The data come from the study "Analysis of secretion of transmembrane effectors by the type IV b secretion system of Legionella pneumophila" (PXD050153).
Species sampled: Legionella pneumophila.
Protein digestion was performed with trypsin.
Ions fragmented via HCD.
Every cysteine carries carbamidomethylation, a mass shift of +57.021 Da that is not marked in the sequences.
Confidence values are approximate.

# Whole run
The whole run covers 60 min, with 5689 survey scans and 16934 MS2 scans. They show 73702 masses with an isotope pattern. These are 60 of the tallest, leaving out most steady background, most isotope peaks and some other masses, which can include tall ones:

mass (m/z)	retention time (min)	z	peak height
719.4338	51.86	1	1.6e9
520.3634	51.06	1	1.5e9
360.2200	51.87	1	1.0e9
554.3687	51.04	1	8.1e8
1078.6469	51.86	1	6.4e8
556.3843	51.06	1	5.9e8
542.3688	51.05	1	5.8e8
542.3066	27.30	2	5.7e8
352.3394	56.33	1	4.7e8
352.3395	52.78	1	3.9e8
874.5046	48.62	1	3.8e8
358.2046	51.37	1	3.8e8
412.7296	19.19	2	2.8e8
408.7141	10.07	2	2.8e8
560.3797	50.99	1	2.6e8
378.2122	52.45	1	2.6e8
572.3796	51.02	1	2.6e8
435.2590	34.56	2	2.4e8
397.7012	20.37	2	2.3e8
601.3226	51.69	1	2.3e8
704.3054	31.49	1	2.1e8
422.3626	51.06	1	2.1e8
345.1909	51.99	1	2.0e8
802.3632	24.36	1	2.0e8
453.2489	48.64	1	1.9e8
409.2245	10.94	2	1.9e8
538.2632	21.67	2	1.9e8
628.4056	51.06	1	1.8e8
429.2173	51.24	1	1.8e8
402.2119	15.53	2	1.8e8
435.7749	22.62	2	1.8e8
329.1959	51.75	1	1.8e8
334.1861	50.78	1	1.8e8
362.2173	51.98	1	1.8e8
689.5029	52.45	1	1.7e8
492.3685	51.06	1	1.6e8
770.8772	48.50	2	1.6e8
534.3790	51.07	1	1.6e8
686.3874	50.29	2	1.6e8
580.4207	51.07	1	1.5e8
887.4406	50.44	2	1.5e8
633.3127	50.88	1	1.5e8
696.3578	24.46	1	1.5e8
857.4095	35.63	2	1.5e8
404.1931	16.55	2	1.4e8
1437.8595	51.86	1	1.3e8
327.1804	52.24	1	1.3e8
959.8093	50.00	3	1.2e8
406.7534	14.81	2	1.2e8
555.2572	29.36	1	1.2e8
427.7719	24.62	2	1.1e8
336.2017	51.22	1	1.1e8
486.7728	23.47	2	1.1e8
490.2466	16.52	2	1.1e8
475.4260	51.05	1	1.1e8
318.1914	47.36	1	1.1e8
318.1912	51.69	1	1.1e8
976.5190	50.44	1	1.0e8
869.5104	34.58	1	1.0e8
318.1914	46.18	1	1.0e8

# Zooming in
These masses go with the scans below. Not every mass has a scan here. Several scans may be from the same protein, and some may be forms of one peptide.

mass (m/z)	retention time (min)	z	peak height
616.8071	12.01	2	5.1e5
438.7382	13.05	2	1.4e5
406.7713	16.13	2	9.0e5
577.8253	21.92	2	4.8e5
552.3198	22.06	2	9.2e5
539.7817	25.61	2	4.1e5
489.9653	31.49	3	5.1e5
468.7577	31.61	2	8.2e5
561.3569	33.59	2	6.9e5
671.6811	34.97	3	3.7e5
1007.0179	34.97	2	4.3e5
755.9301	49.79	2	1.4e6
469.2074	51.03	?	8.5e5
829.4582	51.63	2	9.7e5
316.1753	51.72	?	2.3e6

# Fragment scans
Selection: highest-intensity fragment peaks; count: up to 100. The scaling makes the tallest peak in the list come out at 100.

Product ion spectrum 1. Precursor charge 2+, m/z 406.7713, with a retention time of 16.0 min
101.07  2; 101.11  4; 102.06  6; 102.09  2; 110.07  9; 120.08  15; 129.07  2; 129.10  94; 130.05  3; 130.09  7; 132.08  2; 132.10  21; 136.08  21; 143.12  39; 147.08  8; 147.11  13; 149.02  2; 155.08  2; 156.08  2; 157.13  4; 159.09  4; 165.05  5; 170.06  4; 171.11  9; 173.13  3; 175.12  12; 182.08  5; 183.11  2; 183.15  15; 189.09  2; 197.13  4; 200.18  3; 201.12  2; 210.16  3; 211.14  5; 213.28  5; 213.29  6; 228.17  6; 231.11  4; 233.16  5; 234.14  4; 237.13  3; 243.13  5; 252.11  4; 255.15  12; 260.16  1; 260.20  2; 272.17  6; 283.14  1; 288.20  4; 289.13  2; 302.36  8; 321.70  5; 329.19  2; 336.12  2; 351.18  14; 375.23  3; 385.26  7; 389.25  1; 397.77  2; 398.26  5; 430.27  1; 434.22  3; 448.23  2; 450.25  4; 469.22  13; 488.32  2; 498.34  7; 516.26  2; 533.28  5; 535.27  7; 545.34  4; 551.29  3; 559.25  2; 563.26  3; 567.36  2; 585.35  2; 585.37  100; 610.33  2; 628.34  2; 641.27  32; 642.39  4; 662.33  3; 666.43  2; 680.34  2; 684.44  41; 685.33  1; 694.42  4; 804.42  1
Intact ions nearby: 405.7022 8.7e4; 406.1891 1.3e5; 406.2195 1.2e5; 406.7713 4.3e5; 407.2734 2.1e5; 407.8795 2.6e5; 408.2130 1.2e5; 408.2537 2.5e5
Peaks accounted for: y1 at 147.11; y2 at 260.20; y7 at 684.44; b4 at 385.26; b7 at 666.43; y1-H2O at 129.10; y1-NH3 at 130.09; b2-NH3 at 183.11; a1 at 101.11; p-H2O²⁺ at 397.77; p-NH3²⁺ at 398.26
Best hit: KAGKAPLK
Match confidence: weak

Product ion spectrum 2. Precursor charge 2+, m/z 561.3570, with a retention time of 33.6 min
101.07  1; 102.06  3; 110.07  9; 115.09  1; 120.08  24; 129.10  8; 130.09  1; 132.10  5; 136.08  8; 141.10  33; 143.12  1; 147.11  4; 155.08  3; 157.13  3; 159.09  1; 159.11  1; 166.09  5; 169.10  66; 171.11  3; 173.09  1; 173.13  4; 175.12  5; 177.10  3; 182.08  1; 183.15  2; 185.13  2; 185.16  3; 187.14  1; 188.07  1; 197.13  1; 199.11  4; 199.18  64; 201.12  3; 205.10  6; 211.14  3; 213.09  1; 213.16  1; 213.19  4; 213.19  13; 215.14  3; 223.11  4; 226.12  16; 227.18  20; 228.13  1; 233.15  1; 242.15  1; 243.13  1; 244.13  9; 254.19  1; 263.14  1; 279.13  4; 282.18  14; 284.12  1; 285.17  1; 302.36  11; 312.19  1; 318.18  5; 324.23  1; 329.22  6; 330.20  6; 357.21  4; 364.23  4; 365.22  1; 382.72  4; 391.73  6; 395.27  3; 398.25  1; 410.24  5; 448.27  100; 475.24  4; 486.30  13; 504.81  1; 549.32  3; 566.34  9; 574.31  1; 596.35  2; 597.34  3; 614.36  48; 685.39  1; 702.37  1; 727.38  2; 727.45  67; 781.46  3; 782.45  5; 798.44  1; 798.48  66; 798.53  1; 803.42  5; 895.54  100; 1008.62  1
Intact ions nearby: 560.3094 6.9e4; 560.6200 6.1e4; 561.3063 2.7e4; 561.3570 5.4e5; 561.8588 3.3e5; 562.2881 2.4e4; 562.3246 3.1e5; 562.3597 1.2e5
Peaks accounted for: y1 at 132.10; y2 at 233.15; y3 at 330.20; y4 at 486.30; y5 at 614.36; y6 at 727.45; y6²⁺ at 364.23; y7 at 798.48; y8 at 895.54; y8²⁺ at 448.27; y9 at 1008.62; y9²⁺ at 504.81; b2 at 227.18; b3 at 324.23; b4 at 395.27; y2-H2O at 215.14; y3-H2O at 312.19; y5-H2O at 596.35; y5-NH3 at 597.34; y7-NH3 at 781.46; a2 at 199.18; int PA-CO at 141.10; int AI-CO at 157.13; int PA at 169.10; int PT-CO at 171.11; int LP-CO at 183.15; int AI at 185.13; int PT at 199.11; int LP at 211.14; int IQ at 242.15; int LPA at 282.18; int QR at 285.17; int IQR at 398.25; int PAIQ at 410.24; int PAIQR at 566.34; Imm-Q at 101.07
Best hit: ILPAIQRPTL
Match confidence: very strong

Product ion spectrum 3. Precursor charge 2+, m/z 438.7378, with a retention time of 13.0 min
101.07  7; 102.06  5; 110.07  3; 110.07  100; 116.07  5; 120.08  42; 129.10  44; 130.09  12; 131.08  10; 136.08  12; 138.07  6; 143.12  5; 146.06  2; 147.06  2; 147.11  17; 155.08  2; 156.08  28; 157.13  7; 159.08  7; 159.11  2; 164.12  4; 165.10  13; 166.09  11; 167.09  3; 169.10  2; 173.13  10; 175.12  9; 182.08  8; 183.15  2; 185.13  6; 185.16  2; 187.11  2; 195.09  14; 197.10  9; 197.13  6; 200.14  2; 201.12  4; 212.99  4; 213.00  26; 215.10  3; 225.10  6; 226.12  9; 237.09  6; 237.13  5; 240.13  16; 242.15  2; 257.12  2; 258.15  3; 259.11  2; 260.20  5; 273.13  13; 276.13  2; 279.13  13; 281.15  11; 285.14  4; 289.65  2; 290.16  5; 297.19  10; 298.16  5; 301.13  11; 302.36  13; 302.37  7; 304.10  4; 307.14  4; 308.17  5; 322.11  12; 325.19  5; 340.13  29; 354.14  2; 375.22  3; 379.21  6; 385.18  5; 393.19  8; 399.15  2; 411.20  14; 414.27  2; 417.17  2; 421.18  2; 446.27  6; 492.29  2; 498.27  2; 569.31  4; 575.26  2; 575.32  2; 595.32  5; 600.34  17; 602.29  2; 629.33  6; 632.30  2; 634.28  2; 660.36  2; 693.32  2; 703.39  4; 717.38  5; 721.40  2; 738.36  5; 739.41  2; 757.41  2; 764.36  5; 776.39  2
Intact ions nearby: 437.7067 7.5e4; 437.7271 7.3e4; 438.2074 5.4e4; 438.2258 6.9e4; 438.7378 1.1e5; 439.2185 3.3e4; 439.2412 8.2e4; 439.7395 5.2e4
Peaks accounted for: y1 at 156.08; y2 at 257.12; y4 at 385.18; y5 at 498.27; y6 at 569.31; y8 at 739.41; b2 at 195.09; b3 at 308.17; b4 at 379.21; b5 at 492.29; b8 at 721.40; y1-H2O at 138.07; b3-H2O at 290.16; b8-H2O at 703.39; a2 at 167.09; int GIA at 242.15; Imm-H at 110.07
Best hit: HGIAIAGTH
Match confidence: strong

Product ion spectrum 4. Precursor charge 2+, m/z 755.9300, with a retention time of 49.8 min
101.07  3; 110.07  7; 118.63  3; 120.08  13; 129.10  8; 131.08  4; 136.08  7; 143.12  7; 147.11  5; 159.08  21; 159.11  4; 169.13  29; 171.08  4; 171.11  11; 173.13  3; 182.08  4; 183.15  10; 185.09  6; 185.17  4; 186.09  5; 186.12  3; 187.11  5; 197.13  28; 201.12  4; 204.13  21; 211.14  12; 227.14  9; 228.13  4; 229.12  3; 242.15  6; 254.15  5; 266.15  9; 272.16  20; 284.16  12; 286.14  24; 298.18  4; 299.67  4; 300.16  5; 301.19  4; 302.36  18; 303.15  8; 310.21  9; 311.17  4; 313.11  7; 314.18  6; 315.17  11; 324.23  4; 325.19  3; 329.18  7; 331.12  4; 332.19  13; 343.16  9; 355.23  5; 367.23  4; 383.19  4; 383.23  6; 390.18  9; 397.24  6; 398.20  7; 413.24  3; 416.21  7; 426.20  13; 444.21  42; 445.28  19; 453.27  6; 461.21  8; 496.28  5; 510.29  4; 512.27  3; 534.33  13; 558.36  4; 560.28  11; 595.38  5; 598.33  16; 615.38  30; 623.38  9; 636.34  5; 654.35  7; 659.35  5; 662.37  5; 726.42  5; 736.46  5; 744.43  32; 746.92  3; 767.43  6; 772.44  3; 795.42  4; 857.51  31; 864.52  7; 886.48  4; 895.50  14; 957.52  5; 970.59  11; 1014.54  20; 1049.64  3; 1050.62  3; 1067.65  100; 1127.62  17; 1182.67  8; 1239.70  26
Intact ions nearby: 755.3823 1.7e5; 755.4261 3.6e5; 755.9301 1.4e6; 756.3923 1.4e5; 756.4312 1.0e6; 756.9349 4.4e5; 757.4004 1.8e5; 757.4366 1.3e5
Peaks accounted for: y1 at 147.11; y2 at 204.13; y3 at 332.19; y4 at 445.28; y5 at 558.36; y6 at 615.38; y7 at 744.43; y8 at 857.51; y9 at 970.59; y10 at 1067.65; y10²⁺ at 534.33; y11 at 1182.67; y12 at 1239.70; b2 at 159.08; b3 at 272.16; b4 at 329.18; b5 at 444.21; b7 at 654.35; b8 at 767.43; y1-H2O at 129.10; y2-H2O at 186.12; y2-NH3 at 187.11; y3-H2O at 314.18; y3-NH3 at 315.17; y7-H2O at 726.42; y10-H2O at 1049.64; y10-NH3 at 1050.62; b3-H2O at 254.15; b4-H2O at 311.17; b5-H2O at 426.20; b7-H2O at 636.34; a2 at 131.08; a4 at 301.19; a5 at 416.21; p-H2O²⁺ at 746.92; int GL-CO at 143.12; int GL at 171.11; int PL-CO at 183.15; int QG at 186.09; int PL at 211.14; int GLG at 228.13; int LQ at 242.15; int LGD at 286.14; int LEG at 300.16; int PLL at 324.23; int GLGD at 343.16; int LLQ at 355.23; int LGDP at 383.19; int LLEG at 413.24; int PLLE at 453.27; int PLLEG at 510.29; int PLLEGL at 623.38; Imm-Q at 101.07
Best hit: TGLGDPLLEGLLQGK
Match confidence: very strong

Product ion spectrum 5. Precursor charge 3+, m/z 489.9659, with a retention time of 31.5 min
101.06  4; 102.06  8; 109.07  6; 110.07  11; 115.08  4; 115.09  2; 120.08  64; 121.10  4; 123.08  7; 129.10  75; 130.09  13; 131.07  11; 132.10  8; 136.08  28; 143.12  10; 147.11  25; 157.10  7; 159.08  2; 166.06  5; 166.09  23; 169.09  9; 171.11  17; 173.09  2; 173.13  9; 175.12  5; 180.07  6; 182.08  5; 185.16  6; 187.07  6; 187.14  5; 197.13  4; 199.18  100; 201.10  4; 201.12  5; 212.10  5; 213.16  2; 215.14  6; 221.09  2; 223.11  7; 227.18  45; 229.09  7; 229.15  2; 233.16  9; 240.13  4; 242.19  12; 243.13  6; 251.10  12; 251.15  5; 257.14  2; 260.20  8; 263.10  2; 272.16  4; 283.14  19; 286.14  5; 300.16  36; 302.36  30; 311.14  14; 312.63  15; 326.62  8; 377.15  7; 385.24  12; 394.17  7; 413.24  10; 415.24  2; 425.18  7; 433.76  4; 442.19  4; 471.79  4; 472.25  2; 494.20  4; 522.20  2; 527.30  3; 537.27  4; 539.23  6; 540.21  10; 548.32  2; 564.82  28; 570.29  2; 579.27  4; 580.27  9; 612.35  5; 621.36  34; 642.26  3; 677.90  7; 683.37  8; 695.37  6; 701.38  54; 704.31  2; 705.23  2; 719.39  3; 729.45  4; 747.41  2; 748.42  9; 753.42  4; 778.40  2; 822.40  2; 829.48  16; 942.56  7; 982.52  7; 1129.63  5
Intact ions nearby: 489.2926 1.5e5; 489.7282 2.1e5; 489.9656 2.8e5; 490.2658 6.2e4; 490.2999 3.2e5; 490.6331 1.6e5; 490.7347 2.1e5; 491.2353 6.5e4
Peaks accounted for: y1 at 147.11; y2 at 260.20; y7 at 701.38; y8 at 829.48; y8²⁺ at 415.24; y9 at 942.56; y9²⁺ at 471.79; y11²⁺ at 564.82; y12²⁺ at 621.36; y13²⁺ at 677.90; b2 at 227.18; y1-H2O at 129.10; y1-NH3 at 130.09; y2-H2O at 242.19; y4-NH3²⁺ at 201.12; y7-H2O at 683.37; y10-H2O²⁺ at 527.30; y12-H2O²⁺ at 612.35; a2 at 199.18; int GTI at 272.16; int LGE at 300.16; int LLGE at 413.24; int PDAGT at 442.19; Imm-E at 102.06
Best hit: LLLGEIKPDAGTIK
Match confidence: very strong

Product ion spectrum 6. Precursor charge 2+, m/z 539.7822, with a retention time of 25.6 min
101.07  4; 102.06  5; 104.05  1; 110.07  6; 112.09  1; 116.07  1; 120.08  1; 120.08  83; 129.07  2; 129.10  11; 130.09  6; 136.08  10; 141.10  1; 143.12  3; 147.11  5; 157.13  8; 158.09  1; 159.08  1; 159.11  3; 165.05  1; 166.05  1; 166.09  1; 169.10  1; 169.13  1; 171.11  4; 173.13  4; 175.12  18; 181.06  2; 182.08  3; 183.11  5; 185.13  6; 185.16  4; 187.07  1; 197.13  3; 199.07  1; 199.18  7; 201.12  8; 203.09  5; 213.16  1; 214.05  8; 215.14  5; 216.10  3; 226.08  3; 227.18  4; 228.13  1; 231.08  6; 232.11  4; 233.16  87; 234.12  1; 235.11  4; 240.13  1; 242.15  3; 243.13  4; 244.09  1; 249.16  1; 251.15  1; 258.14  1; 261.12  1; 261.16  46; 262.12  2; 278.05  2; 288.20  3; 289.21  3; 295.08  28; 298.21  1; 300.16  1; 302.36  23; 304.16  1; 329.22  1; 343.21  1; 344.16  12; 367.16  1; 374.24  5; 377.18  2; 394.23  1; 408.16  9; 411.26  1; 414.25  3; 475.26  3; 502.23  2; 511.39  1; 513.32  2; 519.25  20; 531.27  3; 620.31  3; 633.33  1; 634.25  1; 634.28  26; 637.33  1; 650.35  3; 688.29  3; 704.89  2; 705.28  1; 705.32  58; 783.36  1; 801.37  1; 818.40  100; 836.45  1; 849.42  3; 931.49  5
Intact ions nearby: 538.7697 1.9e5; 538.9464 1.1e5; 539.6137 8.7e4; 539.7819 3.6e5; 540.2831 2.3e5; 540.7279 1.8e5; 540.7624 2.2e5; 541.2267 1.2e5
Peaks accounted for: y1 at 175.12; y2 at 304.16; y4 at 519.25; y5 at 634.28; y6 at 705.32; y7 at 818.40; y8 at 931.49; b2 at 261.16; b3 at 374.24; y1-NH3 at 158.09; y4-NH3 at 502.23; y6-NH3 at 688.29; y7-NH3 at 801.37; a2 at 233.16; p-NH3²⁺ at 531.27; int LA-CO at 157.13; int AD-CO at 159.08; int LA at 185.13; int AD at 187.07; int LL-CO at 199.18; int NT at 216.10; int LL at 227.18; int LLA at 298.21; int LAD at 300.16; Imm-E at 102.06; Imm-R-NH3 at 112.09; Imm-F at 120.08
Best hit: FLLADNTER
Match confidence: very strong

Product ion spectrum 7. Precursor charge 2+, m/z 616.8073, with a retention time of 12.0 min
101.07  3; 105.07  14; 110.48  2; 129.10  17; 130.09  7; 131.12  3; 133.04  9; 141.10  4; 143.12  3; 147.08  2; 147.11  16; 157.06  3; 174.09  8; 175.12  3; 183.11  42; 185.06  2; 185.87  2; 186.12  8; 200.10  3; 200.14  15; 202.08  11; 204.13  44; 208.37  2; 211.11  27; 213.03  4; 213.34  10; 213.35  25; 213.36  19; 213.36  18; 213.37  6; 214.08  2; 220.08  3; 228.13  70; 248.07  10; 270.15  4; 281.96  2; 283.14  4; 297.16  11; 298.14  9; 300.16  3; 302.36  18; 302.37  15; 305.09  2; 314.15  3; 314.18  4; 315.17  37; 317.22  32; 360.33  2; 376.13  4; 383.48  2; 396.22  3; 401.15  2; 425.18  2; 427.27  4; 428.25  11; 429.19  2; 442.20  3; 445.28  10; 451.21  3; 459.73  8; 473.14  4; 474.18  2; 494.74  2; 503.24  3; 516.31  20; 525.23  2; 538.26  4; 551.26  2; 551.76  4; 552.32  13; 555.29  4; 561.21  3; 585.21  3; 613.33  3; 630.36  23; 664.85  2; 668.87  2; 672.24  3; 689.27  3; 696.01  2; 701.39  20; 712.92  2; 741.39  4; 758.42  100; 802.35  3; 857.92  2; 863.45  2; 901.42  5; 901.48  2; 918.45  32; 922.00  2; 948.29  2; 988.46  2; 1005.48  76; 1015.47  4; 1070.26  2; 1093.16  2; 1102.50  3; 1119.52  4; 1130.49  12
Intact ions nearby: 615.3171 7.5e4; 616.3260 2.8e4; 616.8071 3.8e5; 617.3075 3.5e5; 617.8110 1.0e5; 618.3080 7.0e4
Peaks accounted for: y1 at 147.11; y2 at 204.13; y3 at 317.22; y4 at 445.28; y5 at 516.31; y6 at 630.36; y7 at 701.39; y8 at 758.42; y9 at 918.45; y9²⁺ at 459.73; y10 at 1005.48; y10²⁺ at 503.24; y11 at 1119.52; b2 at 228.13; b3 at 315.17; y1-H2O at 129.10; y1-NH3 at 130.09; y2-H2O at 186.12; y4-H2O at 427.27; y4-NH3 at 428.25; y6-NH3 at 613.33; y8-NH3 at 741.39; y9-NH3 at 901.42; y9-NH3²⁺ at 451.21; y11-NH3 at 1102.50; y11-H2O²⁺ at 551.26; b2-NH3 at 211.11; b3-H2O at 297.16; b3-NH3 at 298.14; a2 at 200.14; int NS-CO at 174.09; int AQ at 200.10; int NS at 202.08; int SC-CO at 220.08; int SC at 248.07; int SCG at 305.09; int NAQ at 314.15; int SCGA at 376.13; Imm-Q at 101.07; Imm-C(cam) at 133.04
Best hit: LNSCGANAQLGK
Match confidence: very strong

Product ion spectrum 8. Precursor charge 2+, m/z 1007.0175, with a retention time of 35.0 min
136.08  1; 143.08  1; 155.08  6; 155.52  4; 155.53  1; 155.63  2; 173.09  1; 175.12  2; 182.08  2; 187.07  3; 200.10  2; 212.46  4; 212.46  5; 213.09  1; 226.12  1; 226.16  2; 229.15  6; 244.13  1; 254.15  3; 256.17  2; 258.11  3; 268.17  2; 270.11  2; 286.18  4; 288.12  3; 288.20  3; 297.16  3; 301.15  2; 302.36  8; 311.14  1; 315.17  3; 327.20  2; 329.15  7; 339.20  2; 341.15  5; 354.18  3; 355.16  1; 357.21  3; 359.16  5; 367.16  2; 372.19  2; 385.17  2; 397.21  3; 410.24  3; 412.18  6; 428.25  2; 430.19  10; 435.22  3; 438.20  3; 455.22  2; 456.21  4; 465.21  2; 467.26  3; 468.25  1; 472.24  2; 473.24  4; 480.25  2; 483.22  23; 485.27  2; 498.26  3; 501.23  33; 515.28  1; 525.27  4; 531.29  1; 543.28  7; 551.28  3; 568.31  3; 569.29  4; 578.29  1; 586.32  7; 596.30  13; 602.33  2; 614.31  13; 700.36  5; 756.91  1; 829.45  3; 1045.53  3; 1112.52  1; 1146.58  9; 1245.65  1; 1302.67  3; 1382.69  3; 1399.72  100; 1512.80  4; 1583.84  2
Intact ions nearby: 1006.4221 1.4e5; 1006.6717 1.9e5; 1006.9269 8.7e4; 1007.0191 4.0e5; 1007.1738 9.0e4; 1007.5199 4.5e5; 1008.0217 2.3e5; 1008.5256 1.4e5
Peaks accounted for: y1 at 175.12; y2 at 288.20; y4 at 531.29; y5 at 602.33; y7 at 829.45; y9 at 1045.53; y10 at 1146.58; y11 at 1245.65; y12 at 1302.67; y13 at 1399.72; y13²⁺ at 700.36; y14 at 1512.80; y14²⁺ at 756.91; y15 at 1583.84; b2 at 143.08; b3 at 200.10; b4 at 329.15; b5 at 430.19; b6 at 501.23; b7 at 614.31; y13-NH3 at 1382.69; b4-H2O at 311.14; b5-H2O at 412.18; b6-H2O at 483.22; b7-H2O at 596.30; a4 at 301.15; a6 at 473.24; a7 at 586.32; int PG at 155.08; int TA at 173.09; int GE at 187.07; int PGV at 254.15; int AGE at 258.11; int IPG at 268.17; int GET-H2O at 270.11; int TAI at 286.18; int GET at 288.12; int AIPG at 339.20; int AGET at 359.16
Best hit: AAGETAIPGVTSENLANEIR
Match confidence: very strong

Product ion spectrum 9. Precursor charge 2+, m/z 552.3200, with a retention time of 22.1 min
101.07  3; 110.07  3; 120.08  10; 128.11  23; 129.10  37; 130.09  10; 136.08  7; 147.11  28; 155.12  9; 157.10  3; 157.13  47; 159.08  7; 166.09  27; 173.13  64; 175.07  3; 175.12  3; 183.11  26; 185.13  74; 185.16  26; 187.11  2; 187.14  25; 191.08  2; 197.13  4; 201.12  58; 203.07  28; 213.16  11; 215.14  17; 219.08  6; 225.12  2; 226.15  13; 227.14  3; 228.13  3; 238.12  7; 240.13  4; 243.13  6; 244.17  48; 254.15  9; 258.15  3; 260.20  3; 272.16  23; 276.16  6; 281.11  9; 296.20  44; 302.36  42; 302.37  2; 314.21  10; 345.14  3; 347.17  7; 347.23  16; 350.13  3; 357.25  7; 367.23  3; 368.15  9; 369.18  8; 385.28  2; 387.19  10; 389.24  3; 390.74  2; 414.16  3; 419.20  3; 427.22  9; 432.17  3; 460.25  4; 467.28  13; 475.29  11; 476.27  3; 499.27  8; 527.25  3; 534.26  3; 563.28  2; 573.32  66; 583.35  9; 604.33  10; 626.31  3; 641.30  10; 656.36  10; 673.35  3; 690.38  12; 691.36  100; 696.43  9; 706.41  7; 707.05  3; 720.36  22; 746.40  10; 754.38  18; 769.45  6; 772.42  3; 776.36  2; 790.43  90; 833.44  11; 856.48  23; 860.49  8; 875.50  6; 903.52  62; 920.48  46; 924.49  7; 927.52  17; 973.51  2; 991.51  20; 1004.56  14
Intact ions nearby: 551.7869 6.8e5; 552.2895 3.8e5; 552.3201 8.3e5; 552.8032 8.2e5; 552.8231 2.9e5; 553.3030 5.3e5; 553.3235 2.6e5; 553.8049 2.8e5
Peaks accounted for: y1 at 147.11; y2 at 260.20; y3 at 347.23; y4 at 475.29; y5 at 604.33; y6 at 691.36; y7 at 790.43; y8 at 903.52; y9 at 1004.56; b2 at 201.12; b3 at 314.21; y1-H2O at 129.10; y1-NH3 at 130.09; y6-H2O at 673.35; y7-H2O at 772.42; b2-H2O at 183.11; b3-H2O at 296.20; a2 at 173.13; int SEQ at 345.14; int SEQS at 432.17; Imm-Q at 101.07
Best hit: VTIVSEQSLK
Match confidence: very strong
Probable co-eluting peptide: IASLM[+15.9949]PSIEK (2+, m/z 552.80): b2 at 185.13; b3 at 272.16; y2 at 276.16; y3 at 389.24; y4 at 476.27; y5 at 573.32; y6 at 720.36; y7 at 833.44; y8 at 920.48; y9 at 991.51

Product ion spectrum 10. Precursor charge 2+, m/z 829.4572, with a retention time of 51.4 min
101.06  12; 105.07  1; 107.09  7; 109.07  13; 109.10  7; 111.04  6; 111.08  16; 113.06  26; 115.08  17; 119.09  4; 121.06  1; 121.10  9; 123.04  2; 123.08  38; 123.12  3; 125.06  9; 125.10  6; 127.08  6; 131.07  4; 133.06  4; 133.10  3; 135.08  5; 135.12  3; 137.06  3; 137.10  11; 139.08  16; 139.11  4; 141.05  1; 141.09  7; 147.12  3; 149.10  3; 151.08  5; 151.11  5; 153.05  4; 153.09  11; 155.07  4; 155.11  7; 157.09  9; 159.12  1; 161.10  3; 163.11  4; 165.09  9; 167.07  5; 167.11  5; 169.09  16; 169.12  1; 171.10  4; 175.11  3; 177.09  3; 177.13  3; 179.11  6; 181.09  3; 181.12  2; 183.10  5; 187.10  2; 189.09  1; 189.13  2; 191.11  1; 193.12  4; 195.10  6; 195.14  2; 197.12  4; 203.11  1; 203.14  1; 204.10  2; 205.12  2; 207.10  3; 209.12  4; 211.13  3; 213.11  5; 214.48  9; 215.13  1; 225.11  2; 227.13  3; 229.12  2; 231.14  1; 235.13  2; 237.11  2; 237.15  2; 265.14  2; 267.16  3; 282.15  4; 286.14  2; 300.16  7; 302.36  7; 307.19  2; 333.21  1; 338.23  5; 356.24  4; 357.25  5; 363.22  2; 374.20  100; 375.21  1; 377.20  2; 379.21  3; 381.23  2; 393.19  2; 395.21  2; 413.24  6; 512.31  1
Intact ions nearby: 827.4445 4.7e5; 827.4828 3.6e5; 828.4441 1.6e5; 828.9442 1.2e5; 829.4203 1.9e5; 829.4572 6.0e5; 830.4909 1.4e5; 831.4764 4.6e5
Peaks accounted for: none made
Best hit: not identified

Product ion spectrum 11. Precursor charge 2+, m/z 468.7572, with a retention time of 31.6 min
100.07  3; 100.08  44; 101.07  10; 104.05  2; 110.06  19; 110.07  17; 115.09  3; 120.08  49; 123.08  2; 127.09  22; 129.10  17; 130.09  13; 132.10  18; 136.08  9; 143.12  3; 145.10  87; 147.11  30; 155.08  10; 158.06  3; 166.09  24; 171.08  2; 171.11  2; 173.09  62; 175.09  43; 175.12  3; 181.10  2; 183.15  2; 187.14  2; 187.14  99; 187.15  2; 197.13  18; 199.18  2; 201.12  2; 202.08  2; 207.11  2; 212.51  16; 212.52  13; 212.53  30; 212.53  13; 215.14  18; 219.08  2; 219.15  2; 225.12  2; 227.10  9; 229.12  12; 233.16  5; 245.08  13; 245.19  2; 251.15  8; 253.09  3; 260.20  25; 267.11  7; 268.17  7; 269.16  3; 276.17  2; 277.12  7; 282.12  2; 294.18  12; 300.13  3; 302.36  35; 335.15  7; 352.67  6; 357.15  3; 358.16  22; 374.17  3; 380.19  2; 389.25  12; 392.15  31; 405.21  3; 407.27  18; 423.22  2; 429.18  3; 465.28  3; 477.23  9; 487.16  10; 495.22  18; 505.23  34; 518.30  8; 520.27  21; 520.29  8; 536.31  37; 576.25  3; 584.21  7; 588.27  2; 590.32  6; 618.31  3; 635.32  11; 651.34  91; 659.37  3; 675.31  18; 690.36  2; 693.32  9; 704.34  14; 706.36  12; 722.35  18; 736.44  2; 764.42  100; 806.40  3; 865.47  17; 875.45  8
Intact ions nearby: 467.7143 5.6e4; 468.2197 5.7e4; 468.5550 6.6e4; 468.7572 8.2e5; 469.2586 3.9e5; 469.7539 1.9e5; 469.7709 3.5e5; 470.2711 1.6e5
Peaks accounted for: y1 at 147.11; y2 at 260.20; y3 at 407.27; y4 at 536.31; y5 at 651.34; y6 at 764.42; y7 at 865.47; b2 at 173.09; y1-H2O at 129.10; y1-NH3 at 130.09; y4-H2O at 518.30; b2-H2O at 155.08; b3-H2O at 268.17; a2 at 145.10; int LDE at 358.16; int DEF at 392.15; int LDEF at 505.23; Imm-F at 120.08
Best hit: ATLDEFIK
Match confidence: very strong

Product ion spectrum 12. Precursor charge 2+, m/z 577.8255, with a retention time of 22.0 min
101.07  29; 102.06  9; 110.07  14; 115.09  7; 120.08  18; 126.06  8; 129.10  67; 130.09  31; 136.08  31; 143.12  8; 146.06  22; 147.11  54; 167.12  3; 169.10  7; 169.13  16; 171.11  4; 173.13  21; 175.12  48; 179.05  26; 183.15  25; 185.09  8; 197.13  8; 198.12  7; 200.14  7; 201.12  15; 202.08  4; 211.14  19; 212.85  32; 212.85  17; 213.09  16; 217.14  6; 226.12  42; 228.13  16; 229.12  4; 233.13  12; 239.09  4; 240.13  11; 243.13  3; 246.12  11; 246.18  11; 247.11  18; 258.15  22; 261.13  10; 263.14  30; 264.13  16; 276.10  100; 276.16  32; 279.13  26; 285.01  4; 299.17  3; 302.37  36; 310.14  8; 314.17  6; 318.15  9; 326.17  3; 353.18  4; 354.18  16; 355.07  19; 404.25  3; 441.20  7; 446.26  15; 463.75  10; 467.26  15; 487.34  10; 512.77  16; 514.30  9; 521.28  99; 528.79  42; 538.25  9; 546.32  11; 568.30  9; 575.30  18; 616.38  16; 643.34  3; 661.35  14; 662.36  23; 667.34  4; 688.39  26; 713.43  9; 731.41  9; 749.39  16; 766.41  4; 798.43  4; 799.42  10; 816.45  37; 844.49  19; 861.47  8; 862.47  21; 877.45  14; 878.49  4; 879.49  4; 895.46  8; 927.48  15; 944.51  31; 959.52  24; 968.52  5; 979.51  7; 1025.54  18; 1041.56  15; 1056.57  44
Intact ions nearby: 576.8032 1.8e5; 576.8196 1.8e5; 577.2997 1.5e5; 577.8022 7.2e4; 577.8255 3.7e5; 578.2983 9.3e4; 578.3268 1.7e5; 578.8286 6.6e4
Peaks accounted for: y1 at 147.11; y2 at 276.16; y4 at 446.26; y5 at 575.30; y6 at 688.39; y7 at 816.45; y8 at 944.51; y9 at 1041.56; y9²⁺ at 521.28; b2 at 211.14; b4 at 467.26; b8 at 879.49; y1-H2O at 129.10; y1-NH3 at 130.09; y2-H2O at 258.15; y7-H2O at 798.43; y7-NH3 at 799.42; y8-NH3 at 927.48; y8-H2O²⁺ at 463.75; y9-NH3²⁺ at 512.77; b8-NH3 at 862.47; a2 at 183.15; int IEA at 314.17; int PQQ at 354.18; int PQQIEA at 667.34; Imm-Q at 101.07; Imm-E at 102.06
Best hit: LPQQIEAVEK
Match confidence: very strong

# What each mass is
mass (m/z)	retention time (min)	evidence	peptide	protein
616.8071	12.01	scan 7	LNSCGANAQLGK	murC
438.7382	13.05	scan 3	HGIAIAGTH	murC
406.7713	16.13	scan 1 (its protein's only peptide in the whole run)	KAGKAPLK (only a guess)	rlmL, if the peptide is right (rests on one peptide)
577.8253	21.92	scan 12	LPQQIEAVEK	uup-A
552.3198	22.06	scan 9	VTIVSEQSLK	murC
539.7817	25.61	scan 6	FLLADNTER	CPBP family intramembrane metalloprotease (A0AAN5PGF9)
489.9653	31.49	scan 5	LLLGEIKPDAGTIK	uup-A
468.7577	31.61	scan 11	ATLDEFIK	murC
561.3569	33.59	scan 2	ILPAIQRPTL	murC
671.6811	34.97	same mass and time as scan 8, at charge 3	AAGETAIPGVTSENLANEIR	murC
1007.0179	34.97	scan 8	AAGETAIPGVTSENLANEIR	murC
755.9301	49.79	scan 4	TGLGDPLLEGLLQGK	CPBP family intramembrane metalloprotease (A0AAN5PGF9)
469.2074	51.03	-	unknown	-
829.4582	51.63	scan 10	unknown	-
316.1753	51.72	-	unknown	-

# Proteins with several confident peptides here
- Scans 2, 3, 7, 8, 9 and 11: 6 peptides of UDP-N-acetylmuramate--L-alanine ligase (murC, Q5ZSA5). These scans cover residues 116-124, 152-163, 235-244, 403-422 and 428-445 of its 469 residues.
- Scans 4 and 6: 2 peptides of CPBP family intramembrane metalloprotease (JBJ86_00445, A0AAN5PGF9). These scans cover residues 29-37 and 68-82 of its 249 residues.
- Scans 5 and 12: 2 peptides of ATP-binding protein Uup (uup-A, Q5ZU02). These scans cover residues 358-371 and 559-568 of its 618 residues.